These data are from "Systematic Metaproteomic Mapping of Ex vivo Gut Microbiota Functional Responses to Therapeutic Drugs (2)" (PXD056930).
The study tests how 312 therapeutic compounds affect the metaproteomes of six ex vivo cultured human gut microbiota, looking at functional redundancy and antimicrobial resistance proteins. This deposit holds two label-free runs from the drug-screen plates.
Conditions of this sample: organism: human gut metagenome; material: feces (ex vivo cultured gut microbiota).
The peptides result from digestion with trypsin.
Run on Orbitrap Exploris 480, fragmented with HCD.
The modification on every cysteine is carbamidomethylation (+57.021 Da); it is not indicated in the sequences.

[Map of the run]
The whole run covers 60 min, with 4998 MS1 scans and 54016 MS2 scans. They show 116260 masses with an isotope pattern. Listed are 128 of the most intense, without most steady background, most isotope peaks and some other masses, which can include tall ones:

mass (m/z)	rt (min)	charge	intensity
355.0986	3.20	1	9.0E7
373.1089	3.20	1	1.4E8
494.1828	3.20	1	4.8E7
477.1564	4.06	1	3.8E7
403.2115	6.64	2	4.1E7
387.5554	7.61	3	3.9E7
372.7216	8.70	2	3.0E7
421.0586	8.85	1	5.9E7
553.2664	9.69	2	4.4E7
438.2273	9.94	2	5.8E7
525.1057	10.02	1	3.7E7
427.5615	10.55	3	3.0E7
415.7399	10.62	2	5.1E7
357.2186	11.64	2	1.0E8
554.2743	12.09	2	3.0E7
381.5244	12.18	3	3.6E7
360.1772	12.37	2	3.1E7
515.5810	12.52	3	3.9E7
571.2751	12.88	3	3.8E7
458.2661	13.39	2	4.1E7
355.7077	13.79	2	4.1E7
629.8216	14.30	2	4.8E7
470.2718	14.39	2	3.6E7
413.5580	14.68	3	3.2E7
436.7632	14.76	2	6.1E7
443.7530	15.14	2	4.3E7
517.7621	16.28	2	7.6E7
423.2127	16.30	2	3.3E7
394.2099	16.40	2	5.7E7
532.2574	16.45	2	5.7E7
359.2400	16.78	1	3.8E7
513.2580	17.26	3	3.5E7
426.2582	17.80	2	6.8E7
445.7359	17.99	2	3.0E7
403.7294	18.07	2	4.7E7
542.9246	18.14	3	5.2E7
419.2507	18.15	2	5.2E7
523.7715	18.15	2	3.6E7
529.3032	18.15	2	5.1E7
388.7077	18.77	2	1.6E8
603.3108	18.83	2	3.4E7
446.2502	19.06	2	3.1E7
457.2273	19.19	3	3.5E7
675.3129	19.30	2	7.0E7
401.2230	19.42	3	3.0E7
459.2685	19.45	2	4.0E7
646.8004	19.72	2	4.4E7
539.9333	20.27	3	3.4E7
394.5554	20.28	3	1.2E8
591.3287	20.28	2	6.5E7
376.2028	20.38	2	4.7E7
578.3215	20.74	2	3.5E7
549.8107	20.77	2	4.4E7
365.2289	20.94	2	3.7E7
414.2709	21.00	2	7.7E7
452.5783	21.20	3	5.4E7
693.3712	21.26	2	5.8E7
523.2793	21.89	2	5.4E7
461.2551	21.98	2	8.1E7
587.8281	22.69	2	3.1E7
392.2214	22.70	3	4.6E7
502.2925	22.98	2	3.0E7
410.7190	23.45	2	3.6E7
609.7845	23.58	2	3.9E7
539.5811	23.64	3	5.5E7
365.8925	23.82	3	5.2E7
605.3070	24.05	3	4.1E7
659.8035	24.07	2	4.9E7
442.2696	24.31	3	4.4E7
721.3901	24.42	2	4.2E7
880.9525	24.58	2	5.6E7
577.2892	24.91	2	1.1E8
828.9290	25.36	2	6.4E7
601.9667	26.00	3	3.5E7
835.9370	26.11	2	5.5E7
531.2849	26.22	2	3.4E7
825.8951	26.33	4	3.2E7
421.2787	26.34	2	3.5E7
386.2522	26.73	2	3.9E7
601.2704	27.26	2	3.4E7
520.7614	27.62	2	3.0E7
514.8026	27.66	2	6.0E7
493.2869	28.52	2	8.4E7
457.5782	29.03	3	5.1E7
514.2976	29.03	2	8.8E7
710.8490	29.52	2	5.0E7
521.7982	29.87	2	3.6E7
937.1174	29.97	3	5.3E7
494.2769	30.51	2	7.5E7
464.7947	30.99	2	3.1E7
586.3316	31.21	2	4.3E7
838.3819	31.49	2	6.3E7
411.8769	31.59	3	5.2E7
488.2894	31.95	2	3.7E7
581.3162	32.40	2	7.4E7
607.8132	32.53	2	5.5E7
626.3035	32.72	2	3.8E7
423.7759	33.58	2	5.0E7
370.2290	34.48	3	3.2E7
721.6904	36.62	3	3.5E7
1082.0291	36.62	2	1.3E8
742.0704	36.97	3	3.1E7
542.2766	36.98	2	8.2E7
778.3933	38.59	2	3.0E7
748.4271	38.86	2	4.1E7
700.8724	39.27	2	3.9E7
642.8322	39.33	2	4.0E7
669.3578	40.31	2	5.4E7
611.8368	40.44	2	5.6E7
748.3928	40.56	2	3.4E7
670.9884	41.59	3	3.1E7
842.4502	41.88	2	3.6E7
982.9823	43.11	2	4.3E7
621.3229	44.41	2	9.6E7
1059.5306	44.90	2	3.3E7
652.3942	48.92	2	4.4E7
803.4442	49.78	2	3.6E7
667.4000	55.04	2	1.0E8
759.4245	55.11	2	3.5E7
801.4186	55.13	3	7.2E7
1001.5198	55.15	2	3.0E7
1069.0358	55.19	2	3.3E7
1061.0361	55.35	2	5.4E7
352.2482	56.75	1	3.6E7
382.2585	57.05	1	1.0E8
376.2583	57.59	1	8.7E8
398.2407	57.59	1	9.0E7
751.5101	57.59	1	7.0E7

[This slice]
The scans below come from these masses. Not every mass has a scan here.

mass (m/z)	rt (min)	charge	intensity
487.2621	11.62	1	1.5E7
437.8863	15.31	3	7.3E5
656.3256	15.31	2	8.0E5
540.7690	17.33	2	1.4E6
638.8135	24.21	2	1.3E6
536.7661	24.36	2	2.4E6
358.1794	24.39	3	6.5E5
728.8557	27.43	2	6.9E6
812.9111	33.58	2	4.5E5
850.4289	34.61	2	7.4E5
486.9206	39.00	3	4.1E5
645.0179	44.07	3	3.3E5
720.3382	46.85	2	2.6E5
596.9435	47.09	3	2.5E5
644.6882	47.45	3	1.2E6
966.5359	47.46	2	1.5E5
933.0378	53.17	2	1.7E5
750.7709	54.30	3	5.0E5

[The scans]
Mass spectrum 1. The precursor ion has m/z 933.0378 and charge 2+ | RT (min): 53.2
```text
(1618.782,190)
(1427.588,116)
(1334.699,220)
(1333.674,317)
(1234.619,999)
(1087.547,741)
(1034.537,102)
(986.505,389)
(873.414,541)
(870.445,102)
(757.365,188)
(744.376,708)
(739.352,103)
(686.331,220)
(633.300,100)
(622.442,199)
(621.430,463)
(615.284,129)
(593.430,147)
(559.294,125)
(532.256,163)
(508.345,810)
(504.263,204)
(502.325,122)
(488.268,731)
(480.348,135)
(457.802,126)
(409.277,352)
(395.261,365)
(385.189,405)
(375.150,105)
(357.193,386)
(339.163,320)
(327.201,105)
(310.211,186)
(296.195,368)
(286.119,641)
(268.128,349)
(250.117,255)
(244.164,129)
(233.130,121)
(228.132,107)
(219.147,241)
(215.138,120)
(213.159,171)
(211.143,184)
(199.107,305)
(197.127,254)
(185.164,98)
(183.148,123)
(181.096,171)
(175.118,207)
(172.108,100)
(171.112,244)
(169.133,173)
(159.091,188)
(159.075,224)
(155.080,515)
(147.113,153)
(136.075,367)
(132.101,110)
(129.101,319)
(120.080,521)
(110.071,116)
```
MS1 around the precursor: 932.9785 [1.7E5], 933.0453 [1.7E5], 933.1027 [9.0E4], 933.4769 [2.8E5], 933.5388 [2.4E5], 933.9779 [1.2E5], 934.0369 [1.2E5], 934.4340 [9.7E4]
Peptide call: LPVVVIPTIASTDAPTSAL
Posterior probability: 0.90
Fragment matches:
y1	132.10
a2	183.15
b2	211.14
b3	310.21
b4	409.28
a5	480.35
y5	488.27
b5	508.35
a6	593.43
b6	621.43
y8-H2O	757.37

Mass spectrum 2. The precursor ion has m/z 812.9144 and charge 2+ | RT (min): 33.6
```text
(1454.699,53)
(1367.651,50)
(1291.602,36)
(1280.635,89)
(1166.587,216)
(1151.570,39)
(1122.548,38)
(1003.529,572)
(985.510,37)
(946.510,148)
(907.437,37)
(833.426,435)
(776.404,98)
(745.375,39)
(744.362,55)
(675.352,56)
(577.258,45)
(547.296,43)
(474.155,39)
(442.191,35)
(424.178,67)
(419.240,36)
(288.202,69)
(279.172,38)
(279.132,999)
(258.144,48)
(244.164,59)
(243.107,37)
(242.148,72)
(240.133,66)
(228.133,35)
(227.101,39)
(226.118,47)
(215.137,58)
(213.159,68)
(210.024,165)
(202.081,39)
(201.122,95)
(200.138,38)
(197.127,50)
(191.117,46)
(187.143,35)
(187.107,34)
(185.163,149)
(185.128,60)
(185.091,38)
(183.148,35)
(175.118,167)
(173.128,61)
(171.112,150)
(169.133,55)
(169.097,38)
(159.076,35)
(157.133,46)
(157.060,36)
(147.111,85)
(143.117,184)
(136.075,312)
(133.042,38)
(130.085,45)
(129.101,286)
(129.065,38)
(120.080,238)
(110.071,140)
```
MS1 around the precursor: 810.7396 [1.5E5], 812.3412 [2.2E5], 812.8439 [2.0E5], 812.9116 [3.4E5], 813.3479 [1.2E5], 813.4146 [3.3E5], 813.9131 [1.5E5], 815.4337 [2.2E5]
Peptide call: GLSSNYGLGTQQMLR
Posterior probability: 0.90
Fragment matches:
immonium Y	136.08
a2	143.12
int(GT)	159.08
b2	171.11
int(LS-CO)	173.13
y1	175.12
int(LS)	201.12
int(SN)	202.08
int(GLG)	228.13
b3-H2O	240.13
b3	258.14
y2	288.20
y3	419.24
b5-NH3	442.19
y4	547.30
y5	675.35
y6	776.40
y7	833.43
y8	946.51
y9-H2O	985.51
y9	1003.53
y10	1166.59
y11	1280.64
y13	1454.70

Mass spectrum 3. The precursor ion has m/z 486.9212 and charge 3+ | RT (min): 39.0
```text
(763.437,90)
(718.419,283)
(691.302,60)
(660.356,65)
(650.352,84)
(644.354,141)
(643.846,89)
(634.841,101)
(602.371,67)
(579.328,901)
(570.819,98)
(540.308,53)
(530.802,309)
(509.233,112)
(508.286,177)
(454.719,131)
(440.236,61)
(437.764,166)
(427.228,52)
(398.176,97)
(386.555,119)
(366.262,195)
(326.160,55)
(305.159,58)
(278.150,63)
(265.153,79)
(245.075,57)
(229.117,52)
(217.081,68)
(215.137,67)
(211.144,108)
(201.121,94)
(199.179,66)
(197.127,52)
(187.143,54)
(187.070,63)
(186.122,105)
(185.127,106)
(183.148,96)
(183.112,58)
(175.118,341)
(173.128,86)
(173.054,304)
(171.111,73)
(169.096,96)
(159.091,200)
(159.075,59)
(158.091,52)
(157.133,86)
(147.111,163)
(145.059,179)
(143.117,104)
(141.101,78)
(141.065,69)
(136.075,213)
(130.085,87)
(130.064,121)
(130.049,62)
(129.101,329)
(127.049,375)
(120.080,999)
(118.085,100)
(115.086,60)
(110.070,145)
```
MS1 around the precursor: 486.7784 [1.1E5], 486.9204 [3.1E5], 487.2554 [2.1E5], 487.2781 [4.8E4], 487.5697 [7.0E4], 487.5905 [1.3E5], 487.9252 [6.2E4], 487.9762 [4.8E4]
Peptide call: GDEPWRPISVFR
Posterior probability: 0.99
Fragment matches:
immonium F	120.08
a2	145.06
y1-NH3	158.09
immonium W	159.09
b2	173.05
int(IS-CO)	173.13
y1	175.12
int(IS-H2O)	183.11
int(PI-CO)	183.15
int(IS)	201.12
int(PI)	211.14
int(DE-CO)	217.08
int(DE)	245.08
y2-NH3	305.16
y9^3+	386.56
y7^2+	437.76
int(PWR)	440.24
y4	508.29
y8^2+	530.80
y9-NH3^2+	570.82
y9^2+	579.33
y10-H2O^2+	634.84
y10^2+	643.85
y6	718.42

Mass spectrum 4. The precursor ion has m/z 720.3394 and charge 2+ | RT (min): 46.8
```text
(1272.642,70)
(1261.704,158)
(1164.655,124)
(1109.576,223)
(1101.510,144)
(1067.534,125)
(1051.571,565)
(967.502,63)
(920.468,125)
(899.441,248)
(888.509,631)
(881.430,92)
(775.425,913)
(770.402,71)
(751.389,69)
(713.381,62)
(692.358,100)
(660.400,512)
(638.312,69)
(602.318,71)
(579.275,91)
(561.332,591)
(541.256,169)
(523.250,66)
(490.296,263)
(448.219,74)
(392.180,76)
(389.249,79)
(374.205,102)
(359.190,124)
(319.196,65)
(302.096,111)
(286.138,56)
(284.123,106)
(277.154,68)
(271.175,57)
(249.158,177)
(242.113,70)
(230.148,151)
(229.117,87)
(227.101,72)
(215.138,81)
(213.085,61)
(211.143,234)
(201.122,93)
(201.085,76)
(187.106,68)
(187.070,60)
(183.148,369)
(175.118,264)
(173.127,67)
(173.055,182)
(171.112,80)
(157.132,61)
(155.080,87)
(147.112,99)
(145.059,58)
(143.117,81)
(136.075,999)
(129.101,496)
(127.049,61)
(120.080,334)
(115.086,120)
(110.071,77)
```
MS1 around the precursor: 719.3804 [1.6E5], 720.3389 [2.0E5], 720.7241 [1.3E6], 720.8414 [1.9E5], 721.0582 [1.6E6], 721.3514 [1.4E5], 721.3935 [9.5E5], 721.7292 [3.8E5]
Peptide call: GDEAFDIIMETAK
Posterior probability: 0.90
Fragment matches:
immonium F	120.08
y1-H2O	129.10
a2	145.06
y1	147.11
b2	173.06
y2-NH3	201.12
b3	302.10
y3	319.20
y5	579.28
y6	692.36
y8	920.47
y9	1067.53
Looks chimeric with: TKEPGSLGEPLYLDVATTLR, 3+, precursor 720.72. Ions: y1 175.12, b2 230.15, b3 359.19, y3 389.25, y4 490.30, y5 561.33, y6 660.40, b7 713.38, b8 770.40, y7 775.43, y8 888.51, b9 899.44, y9 1051.57, b11 1109.58, y10 1164.66, y11 1261.70, b12 1272.64

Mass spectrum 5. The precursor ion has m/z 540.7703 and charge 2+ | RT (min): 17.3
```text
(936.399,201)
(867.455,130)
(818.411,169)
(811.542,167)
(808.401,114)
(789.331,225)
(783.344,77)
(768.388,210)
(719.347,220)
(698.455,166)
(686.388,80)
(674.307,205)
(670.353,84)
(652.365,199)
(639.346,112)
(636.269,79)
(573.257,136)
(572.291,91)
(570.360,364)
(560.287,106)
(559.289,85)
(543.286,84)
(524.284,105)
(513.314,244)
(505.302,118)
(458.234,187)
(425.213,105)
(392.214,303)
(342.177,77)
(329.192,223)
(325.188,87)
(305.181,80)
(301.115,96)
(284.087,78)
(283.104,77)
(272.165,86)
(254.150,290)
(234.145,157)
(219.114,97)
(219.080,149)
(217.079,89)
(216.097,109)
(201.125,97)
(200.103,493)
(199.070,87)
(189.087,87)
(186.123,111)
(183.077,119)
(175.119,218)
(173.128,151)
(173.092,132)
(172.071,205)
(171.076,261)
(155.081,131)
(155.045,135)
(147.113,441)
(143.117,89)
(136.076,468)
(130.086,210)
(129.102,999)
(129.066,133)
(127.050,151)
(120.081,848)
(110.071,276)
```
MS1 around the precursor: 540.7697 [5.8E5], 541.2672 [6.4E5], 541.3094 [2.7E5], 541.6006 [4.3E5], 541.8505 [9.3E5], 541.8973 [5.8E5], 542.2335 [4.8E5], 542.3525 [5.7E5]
Peptide call: unidentified

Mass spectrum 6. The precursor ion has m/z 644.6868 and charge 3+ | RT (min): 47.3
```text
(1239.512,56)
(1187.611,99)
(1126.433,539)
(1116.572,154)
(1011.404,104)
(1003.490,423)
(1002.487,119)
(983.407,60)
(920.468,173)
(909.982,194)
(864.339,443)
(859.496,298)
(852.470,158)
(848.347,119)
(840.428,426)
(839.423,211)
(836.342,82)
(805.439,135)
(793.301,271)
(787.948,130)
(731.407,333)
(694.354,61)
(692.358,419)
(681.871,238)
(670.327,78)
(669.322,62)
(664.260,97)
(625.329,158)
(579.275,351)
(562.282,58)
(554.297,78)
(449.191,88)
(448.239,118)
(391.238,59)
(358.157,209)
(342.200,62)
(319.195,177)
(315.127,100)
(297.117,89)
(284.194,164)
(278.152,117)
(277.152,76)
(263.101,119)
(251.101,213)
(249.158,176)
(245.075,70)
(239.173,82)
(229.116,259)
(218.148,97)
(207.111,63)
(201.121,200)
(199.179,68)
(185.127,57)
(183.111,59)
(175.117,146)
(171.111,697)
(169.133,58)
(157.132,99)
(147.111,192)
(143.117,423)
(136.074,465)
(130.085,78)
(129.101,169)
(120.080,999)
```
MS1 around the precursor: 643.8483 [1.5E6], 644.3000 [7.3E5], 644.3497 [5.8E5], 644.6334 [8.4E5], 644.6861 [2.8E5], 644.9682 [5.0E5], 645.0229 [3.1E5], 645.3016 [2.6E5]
Peptide call: IDEIVIFNSLGSEAIRR
Posterior probability: 0.90
Fragment matches:
immonium F	120.08
y1	175.12
a2	201.12
b2	229.12
int(EIV)	342.20
b3	358.16
y11^2+	625.33
y12^2+	681.87
y6	731.41
y14^2+	787.95
y15^2+	852.47
y16^2+	909.98
Looks chimeric with: DYGRGDEAFDIIMETAK, 3+, precursor 644.30. Ions: y1 147.11, y2 218.15, y3 319.20, y4 448.24, y5 579.28, b6 664.26, y6 692.36, b7 793.30, y7 805.44, b8 864.34, y8 920.47, b9 1011.40, b10 1126.43, b11 1239.51

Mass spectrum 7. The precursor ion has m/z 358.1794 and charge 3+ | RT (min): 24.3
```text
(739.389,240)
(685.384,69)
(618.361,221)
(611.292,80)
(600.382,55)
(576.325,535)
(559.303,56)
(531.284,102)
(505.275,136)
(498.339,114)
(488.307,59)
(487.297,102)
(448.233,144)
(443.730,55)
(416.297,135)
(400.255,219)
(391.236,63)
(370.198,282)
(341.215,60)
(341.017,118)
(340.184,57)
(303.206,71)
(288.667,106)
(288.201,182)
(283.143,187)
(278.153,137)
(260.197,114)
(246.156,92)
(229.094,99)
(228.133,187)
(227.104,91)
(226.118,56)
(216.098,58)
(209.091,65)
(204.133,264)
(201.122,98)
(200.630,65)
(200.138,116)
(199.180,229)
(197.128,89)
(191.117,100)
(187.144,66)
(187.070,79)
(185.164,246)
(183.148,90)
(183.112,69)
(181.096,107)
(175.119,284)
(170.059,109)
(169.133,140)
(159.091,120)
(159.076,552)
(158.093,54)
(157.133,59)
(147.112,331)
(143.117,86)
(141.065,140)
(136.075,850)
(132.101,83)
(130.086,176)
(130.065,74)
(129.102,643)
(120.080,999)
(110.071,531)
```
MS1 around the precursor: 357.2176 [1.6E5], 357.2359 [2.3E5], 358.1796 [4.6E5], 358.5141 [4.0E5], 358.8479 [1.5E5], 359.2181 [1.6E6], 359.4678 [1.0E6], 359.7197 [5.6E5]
Peptide call: DAFYCLRK
Posterior probability: 0.98
Fragment matches:
immonium F	120.08
y1-H2O	129.10
y1-NH3	130.09
immonium Y	136.08
y1	147.11
a2	159.08
b2	187.07
y3-NH3^2+	200.14
y4^2+	288.67
y5^2+	370.20
y3	416.30
y6^2+	443.73
y4-NH3	559.30
y4	576.33
y5	739.39

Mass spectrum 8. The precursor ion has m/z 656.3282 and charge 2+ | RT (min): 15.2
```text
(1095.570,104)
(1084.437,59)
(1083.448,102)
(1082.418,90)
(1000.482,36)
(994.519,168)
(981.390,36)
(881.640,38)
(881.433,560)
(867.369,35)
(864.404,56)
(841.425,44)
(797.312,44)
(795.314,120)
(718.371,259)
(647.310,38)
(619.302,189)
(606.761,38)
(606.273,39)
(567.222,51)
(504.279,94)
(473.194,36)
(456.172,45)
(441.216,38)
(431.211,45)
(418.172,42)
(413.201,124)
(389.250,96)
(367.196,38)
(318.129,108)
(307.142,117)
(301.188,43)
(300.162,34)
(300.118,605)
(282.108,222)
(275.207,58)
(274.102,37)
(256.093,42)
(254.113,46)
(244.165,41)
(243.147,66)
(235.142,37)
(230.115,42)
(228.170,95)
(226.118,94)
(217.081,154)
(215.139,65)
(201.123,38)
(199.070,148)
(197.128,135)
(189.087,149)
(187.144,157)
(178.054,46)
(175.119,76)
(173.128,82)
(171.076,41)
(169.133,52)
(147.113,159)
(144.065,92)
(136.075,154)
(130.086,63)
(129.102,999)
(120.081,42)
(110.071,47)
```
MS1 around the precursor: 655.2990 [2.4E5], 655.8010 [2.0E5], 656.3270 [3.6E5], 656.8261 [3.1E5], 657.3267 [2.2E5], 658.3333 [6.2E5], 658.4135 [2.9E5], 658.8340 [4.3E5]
Peptide call: DTTLYVDDNKK
Posterior probability: 0.99
Fragment matches:
y1-H2O	129.10
y1-NH3	130.09
immonium Y	136.08
y1	147.11
int(TL-CO)	187.14
a2	189.09
int(TL-H2O)	197.13
b2-H2O	199.07
int(TL)	215.14
b2	217.08
int(NK)	243.15
y2	275.21
b3-H2O	300.12
b3	318.13
y3	389.25
b4-H2O	413.20
b4	431.21
y7^2+	441.22
y4	504.28
y5	619.30
y6	718.37
y7-NH3	864.40
y7	881.43
y8	994.52
y9	1095.57

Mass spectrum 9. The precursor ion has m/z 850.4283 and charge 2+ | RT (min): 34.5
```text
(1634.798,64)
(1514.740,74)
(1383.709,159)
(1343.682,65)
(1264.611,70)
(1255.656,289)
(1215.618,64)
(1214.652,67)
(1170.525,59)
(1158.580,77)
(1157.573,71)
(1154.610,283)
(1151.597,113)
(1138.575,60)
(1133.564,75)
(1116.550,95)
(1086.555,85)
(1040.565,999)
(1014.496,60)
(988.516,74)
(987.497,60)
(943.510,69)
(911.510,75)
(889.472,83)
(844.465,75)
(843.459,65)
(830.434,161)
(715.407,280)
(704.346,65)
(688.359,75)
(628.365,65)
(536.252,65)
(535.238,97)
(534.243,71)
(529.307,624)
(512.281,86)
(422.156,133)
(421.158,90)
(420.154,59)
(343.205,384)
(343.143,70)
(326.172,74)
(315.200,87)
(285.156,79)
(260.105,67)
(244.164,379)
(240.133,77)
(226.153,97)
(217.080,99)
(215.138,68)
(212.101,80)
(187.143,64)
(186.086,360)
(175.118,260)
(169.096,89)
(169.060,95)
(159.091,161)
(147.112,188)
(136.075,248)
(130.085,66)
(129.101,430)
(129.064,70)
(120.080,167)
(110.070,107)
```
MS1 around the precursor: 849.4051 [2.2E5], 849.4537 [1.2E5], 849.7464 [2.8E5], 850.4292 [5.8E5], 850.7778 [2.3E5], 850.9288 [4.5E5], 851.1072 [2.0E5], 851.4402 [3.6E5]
Peptide call: GQMGATNPLDSVPGSIR
Posterior probability: 0.99
Fragment matches:
int(GA)	129.06
b2-NH3	169.06
y1	175.12
b2	186.09
int(NP)	212.10
int(QM)	260.11
int(PLD)	326.17
y5-NH3	512.28
y5	529.31
y6	628.37
y7	715.41
y8	830.43
y9	943.51
y10	1040.57
y11	1154.61
y12	1255.66
y14	1383.71
y15	1514.74
Looks chimeric with: VGQPAAPKAEEEKVEAEVAAEAQAK, 3+, precursor 850.78. Ions: y1 147.11, b3 285.16, y7 688.36, y11 1116.55, y12 1215.62

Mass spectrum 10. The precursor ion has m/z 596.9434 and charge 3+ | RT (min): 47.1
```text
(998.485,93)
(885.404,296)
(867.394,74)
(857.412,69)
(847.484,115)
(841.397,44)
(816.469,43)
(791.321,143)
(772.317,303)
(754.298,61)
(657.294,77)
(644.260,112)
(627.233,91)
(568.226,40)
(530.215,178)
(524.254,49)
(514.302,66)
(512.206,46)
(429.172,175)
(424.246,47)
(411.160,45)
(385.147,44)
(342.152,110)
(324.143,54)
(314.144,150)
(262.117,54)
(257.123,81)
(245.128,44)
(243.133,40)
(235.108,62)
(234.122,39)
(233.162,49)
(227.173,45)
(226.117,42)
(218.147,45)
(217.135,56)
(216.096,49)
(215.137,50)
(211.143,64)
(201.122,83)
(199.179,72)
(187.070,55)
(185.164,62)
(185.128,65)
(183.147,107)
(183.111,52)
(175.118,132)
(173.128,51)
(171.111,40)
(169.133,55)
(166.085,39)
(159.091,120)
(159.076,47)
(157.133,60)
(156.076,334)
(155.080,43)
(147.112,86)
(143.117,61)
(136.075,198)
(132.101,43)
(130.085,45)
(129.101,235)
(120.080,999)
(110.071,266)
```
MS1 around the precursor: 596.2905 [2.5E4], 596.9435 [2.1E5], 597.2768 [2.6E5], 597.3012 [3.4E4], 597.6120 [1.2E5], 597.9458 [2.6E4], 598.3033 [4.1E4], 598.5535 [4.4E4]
Peptide call: GFHSLDDLLFNTN(deam)GTH
Posterior probability: 0.99
Fragment matches:
immonium H	110.07
immonium F	120.08
y1	156.08
int(GT)	159.08
int(SL-CO)	173.13
int(SL-H2O)	183.11
int(LL-CO)	199.18
int(SL)	201.12
int(NT)	216.10
int(LL)	227.17
int(FN-CO)	234.12
y2	257.12
int(FN)	262.12
y3	314.14
b3-H2O	324.14
b3	342.15
y4-H2O	411.16
y4	429.17
y5-H2O	512.21
b5-H2O	524.25
y5	530.22
y6-NH3	627.23
y6	644.26
b6	657.29
b7	772.32
y7	791.32
a8	857.41
b8-H2O	867.39
b8	885.40
b9	998.49

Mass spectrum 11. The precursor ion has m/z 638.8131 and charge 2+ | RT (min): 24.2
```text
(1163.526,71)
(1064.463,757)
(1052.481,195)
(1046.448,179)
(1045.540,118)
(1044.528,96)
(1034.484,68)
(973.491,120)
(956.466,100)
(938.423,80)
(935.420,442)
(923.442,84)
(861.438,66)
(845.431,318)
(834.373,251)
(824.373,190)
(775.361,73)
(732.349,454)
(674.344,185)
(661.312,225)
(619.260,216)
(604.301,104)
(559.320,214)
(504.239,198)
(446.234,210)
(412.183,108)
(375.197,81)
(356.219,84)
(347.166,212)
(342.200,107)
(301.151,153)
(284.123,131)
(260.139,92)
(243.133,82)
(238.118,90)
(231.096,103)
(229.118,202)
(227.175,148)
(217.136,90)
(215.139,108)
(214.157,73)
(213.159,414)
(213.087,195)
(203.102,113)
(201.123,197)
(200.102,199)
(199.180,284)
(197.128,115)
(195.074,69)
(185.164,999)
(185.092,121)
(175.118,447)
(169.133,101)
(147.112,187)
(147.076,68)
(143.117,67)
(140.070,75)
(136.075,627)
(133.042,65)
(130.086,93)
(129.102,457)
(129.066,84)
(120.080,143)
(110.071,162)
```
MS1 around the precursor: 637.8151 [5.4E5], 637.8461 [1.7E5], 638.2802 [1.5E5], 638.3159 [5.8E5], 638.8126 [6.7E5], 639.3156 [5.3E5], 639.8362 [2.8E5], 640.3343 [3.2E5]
Peptide call: LVETCDIVGDR
Posterior probability: 0.99
Fragment matches:
immonium C(cam)	133.04
y1	175.12
a2	185.16
b2	213.16
b3	342.20
y3	347.17
y4	446.23
y5	559.32
y6	674.34
y7	834.37
y8	935.42
y9-H2O	1046.45
y9	1064.46
y10	1163.53

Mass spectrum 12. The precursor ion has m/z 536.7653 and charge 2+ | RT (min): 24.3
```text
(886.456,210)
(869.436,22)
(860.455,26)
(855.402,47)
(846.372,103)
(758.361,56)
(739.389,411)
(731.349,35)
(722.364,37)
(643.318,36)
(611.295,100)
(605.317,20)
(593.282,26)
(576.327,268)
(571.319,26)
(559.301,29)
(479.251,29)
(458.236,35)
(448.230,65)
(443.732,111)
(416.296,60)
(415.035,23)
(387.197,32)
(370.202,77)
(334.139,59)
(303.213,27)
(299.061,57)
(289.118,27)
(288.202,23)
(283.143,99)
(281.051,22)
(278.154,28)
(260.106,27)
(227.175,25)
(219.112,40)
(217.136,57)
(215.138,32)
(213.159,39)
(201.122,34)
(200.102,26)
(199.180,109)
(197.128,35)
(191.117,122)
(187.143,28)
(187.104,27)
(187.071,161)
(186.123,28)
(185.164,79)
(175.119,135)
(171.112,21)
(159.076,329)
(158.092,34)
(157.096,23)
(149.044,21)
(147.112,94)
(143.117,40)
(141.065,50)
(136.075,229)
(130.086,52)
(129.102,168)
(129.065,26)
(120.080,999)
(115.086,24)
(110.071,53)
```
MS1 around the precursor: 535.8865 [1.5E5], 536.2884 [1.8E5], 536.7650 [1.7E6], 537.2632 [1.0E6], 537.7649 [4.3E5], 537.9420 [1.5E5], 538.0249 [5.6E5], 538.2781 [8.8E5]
Same neutral mass as scan 7, in a different charge state and at about the same time. Shared peaks include that scan's b2, y1, y3, y4, y5, y5^2+ and y6^2+.
Peptide call: DAFYCLRK
Posterior probability: 0.99
Fragment matches:
immonium F	120.08
y1-H2O	129.10
y1-NH3	130.09
immonium Y	136.08
y1	147.11
a2	159.08
b2	187.07
int(AF-CO)	191.12
int(AF)	219.11
y2	303.21
b3	334.14
y5^2+	370.20
y3	416.30
y6^2+	443.73
y7^2+	479.25
y4-NH3	559.30
y4	576.33
int(YCLR)	593.28
y5-NH3	722.36
y5	739.39
y6-NH3	869.44
y6	886.46

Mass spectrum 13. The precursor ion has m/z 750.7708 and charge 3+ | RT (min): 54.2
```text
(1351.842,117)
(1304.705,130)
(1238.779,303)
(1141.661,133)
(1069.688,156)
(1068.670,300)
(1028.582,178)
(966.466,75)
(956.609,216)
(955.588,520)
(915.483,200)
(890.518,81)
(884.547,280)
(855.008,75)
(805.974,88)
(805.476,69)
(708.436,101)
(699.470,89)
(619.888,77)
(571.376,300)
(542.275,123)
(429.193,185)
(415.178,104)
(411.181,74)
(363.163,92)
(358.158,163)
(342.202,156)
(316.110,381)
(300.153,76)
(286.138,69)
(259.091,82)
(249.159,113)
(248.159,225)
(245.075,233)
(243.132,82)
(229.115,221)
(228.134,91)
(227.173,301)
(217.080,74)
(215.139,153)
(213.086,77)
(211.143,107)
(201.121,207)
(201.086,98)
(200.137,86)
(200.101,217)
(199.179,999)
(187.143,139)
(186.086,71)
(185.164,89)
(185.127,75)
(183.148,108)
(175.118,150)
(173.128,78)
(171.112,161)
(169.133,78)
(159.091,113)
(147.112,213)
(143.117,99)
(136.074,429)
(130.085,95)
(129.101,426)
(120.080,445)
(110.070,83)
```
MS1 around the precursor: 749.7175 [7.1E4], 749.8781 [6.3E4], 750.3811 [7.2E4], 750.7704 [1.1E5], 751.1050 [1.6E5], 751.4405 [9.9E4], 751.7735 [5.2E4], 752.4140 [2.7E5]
Peptide call: LDLAINDRTGLLDIPELIKK
Posterior probability: 0.80
Fragment matches:
y1-H2O	129.10
y1-NH3	130.09
y1	147.11
a2	201.12
b2	229.12
b3	342.20
y11^2+	619.89
y14^2+	805.97
y8	955.59
y9	1068.67
y11	1238.78

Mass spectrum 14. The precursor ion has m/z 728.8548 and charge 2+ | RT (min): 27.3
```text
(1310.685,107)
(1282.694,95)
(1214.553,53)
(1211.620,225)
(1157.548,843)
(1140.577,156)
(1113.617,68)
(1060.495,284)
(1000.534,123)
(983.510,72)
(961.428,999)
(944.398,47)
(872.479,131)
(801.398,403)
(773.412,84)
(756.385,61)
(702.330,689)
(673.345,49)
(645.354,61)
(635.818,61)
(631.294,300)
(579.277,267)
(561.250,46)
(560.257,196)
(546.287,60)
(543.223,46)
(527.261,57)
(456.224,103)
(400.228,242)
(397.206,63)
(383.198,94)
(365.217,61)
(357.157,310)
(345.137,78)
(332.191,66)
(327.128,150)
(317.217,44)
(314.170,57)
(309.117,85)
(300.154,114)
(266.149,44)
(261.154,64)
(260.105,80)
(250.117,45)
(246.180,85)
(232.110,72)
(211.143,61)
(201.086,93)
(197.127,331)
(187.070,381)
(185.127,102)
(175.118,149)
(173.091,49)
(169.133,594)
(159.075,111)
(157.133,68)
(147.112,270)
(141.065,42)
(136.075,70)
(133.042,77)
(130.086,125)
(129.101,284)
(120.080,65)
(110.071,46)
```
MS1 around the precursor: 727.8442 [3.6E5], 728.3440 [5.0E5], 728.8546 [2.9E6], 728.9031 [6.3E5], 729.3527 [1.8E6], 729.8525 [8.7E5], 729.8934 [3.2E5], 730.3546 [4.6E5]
Peptide call: GELPVCVAACPQR
Posterior probability: 0.99
Fragment matches:
immonium C(cam)	133.04
a2	159.08
int(PV-CO)	169.13
y1	175.12
b2	187.07
int(PV)	197.13
int(LP)	211.14
int(VC-CO)	232.11
int(VC)	260.11
b3	300.15
int(PVC)	357.16
y3-NH3	383.20
b4	397.21
y3	400.23
int(PVCV)	456.22
int(PVCVA)	527.26
y4	560.26
y10^2+	579.28
y5	631.29
y11^2+	635.82
y6	702.33
y7	801.40
y8-NH3	944.40
y8	961.43
y9	1060.50
y10	1157.55
Looks chimeric with: ESQIQVQVDVAGGK, 2+, precursor 729.38. Ions: y1 147.11, y3 261.15, y4 332.19, b3 345.14, y6 546.29, y7 645.35, y8 773.41, y9 872.48, y10 1000.53, y11 1113.62

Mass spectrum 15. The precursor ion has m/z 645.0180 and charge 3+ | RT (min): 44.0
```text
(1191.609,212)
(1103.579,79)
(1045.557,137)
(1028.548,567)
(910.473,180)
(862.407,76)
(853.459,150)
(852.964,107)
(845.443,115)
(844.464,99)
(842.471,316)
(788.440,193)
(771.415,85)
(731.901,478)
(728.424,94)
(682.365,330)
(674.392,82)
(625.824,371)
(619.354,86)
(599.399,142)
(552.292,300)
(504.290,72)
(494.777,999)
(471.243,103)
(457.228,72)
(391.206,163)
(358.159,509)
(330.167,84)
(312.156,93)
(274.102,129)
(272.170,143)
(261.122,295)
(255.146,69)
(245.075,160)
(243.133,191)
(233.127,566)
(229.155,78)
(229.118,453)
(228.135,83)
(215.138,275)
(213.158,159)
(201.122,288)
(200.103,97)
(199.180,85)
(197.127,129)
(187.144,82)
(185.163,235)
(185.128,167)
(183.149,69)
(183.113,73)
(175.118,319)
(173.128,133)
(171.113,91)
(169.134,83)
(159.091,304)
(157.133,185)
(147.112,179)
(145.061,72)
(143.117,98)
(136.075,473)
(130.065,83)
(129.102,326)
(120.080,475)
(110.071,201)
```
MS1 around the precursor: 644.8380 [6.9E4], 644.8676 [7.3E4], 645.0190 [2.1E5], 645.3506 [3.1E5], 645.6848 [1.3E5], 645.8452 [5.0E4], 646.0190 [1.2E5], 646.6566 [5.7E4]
Against scan 6, the neutral mass is about 0.99 Da heavier. The peaks in common include that scan's b2, b3 and y1. Shifted by that mass, divided by the ion's charge: that scan's y11^2+ to 625.82, y12^2+ to 682.37, y15^2+ to 852.96, y16^2+ to 910.47.
Peptide call: IDEIVIFN(deam)SLGSEAIRR
Posterior probability: 0.98
Fragment matches:
immonium F	120.08
int(LG-CO)	143.12
int(GS)	145.06
int(AI-CO)	157.13
int(LG)	171.11
y1	175.12
int(AI)	185.13
int(IV-CO)	185.16
a2	201.12
int(IV)	213.16
int(EI-CO)	215.14
b2	229.12
int(EI)	243.13
int(DE)	245.08
int(GSE)	274.10
a3	330.17
b3	358.16
int(DEIV)	457.23
b4	471.24
y9^2+	494.78
y10^2+	552.29
y11^2+	625.82
y12^2+	682.37
y13^2+	731.90
y7-NH3	771.42
y7	788.44
y15^2+	852.96
y15^2+ isotope	853.46
y16^2+	910.47
y10	1103.58

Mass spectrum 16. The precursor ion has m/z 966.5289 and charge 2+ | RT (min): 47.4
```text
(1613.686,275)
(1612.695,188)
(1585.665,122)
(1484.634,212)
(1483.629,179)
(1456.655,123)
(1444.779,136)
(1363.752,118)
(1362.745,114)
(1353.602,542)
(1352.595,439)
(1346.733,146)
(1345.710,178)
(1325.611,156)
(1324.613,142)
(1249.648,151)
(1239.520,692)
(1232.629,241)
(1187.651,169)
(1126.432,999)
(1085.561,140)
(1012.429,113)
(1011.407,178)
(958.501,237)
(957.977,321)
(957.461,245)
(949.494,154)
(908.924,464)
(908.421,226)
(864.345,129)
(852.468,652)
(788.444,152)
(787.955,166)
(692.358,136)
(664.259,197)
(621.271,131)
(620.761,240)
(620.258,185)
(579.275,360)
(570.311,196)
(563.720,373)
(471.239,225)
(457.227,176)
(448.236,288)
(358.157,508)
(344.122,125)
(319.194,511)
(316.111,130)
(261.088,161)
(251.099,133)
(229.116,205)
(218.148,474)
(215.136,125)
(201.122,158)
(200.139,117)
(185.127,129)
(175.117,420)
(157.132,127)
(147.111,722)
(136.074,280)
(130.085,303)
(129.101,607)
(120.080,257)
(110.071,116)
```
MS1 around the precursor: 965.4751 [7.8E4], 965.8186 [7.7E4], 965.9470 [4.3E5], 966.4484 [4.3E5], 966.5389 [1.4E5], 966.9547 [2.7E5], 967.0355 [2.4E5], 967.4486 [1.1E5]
The same neutral mass as scan 6, in a different charge state and at about the same time. Shared peaks include that scan's b2, b3, y1, y14^2+ and y15^2+.
Peptide call: IDEIVIFNSLGSEAIRR
Posterior probability: 0.90
Fragment matches:
immonium F	120.08
y1	175.12
a2	201.12
b2	229.12
b3	358.16
int(DEIV)	457.23
b4	471.24
b5	570.31
y14^2+	787.96
y7	788.44
y15^2+	852.47
y10-NH3	1085.56
y11-NH3	1232.63
y11	1249.65
y12-NH3	1345.71
y12	1362.75
y12 isotope	1363.75
y13-NH3	1444.78
Looks chimeric with: DYGRGDEAFDIIMETAK, 2+, precursor 965.95. Ions: y1 147.11, y2 218.15, y3 319.19, y4 448.24, y5 579.28, b6 664.26, y6 692.36, b8 864.35, b9 1011.41, b10 1126.43, b11 1239.52, b12 1352.60

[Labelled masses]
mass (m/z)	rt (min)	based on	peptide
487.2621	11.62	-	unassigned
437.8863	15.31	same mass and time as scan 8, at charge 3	DTTLYVDDNKK
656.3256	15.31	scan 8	DTTLYVDDNKK
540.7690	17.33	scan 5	unassigned
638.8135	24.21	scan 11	LVETCDIVGDR
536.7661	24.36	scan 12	DAFYCLRK
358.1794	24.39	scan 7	DAFYCLRK
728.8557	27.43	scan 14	GELPVCVAACPQR
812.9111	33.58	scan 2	GLSSNYGLGTQQMLR
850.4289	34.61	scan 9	GQMGATNPLDSVPGSIR
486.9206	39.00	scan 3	GDEPWRPISVFR
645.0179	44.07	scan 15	IDEIVIFN(deam)SLGSEAIRR
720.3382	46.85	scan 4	GDEAFDIIMETAK
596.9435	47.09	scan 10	GFHSLDDLLFNTN(deam)GTH
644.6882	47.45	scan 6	IDEIVIFNSLGSEAIRR
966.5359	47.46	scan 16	IDEIVIFNSLGSEAIRR
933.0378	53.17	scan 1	LPVVVIPTIASTDAPTSAL
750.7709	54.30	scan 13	LDLAINDRTGLLDIPELIKK (uncertain)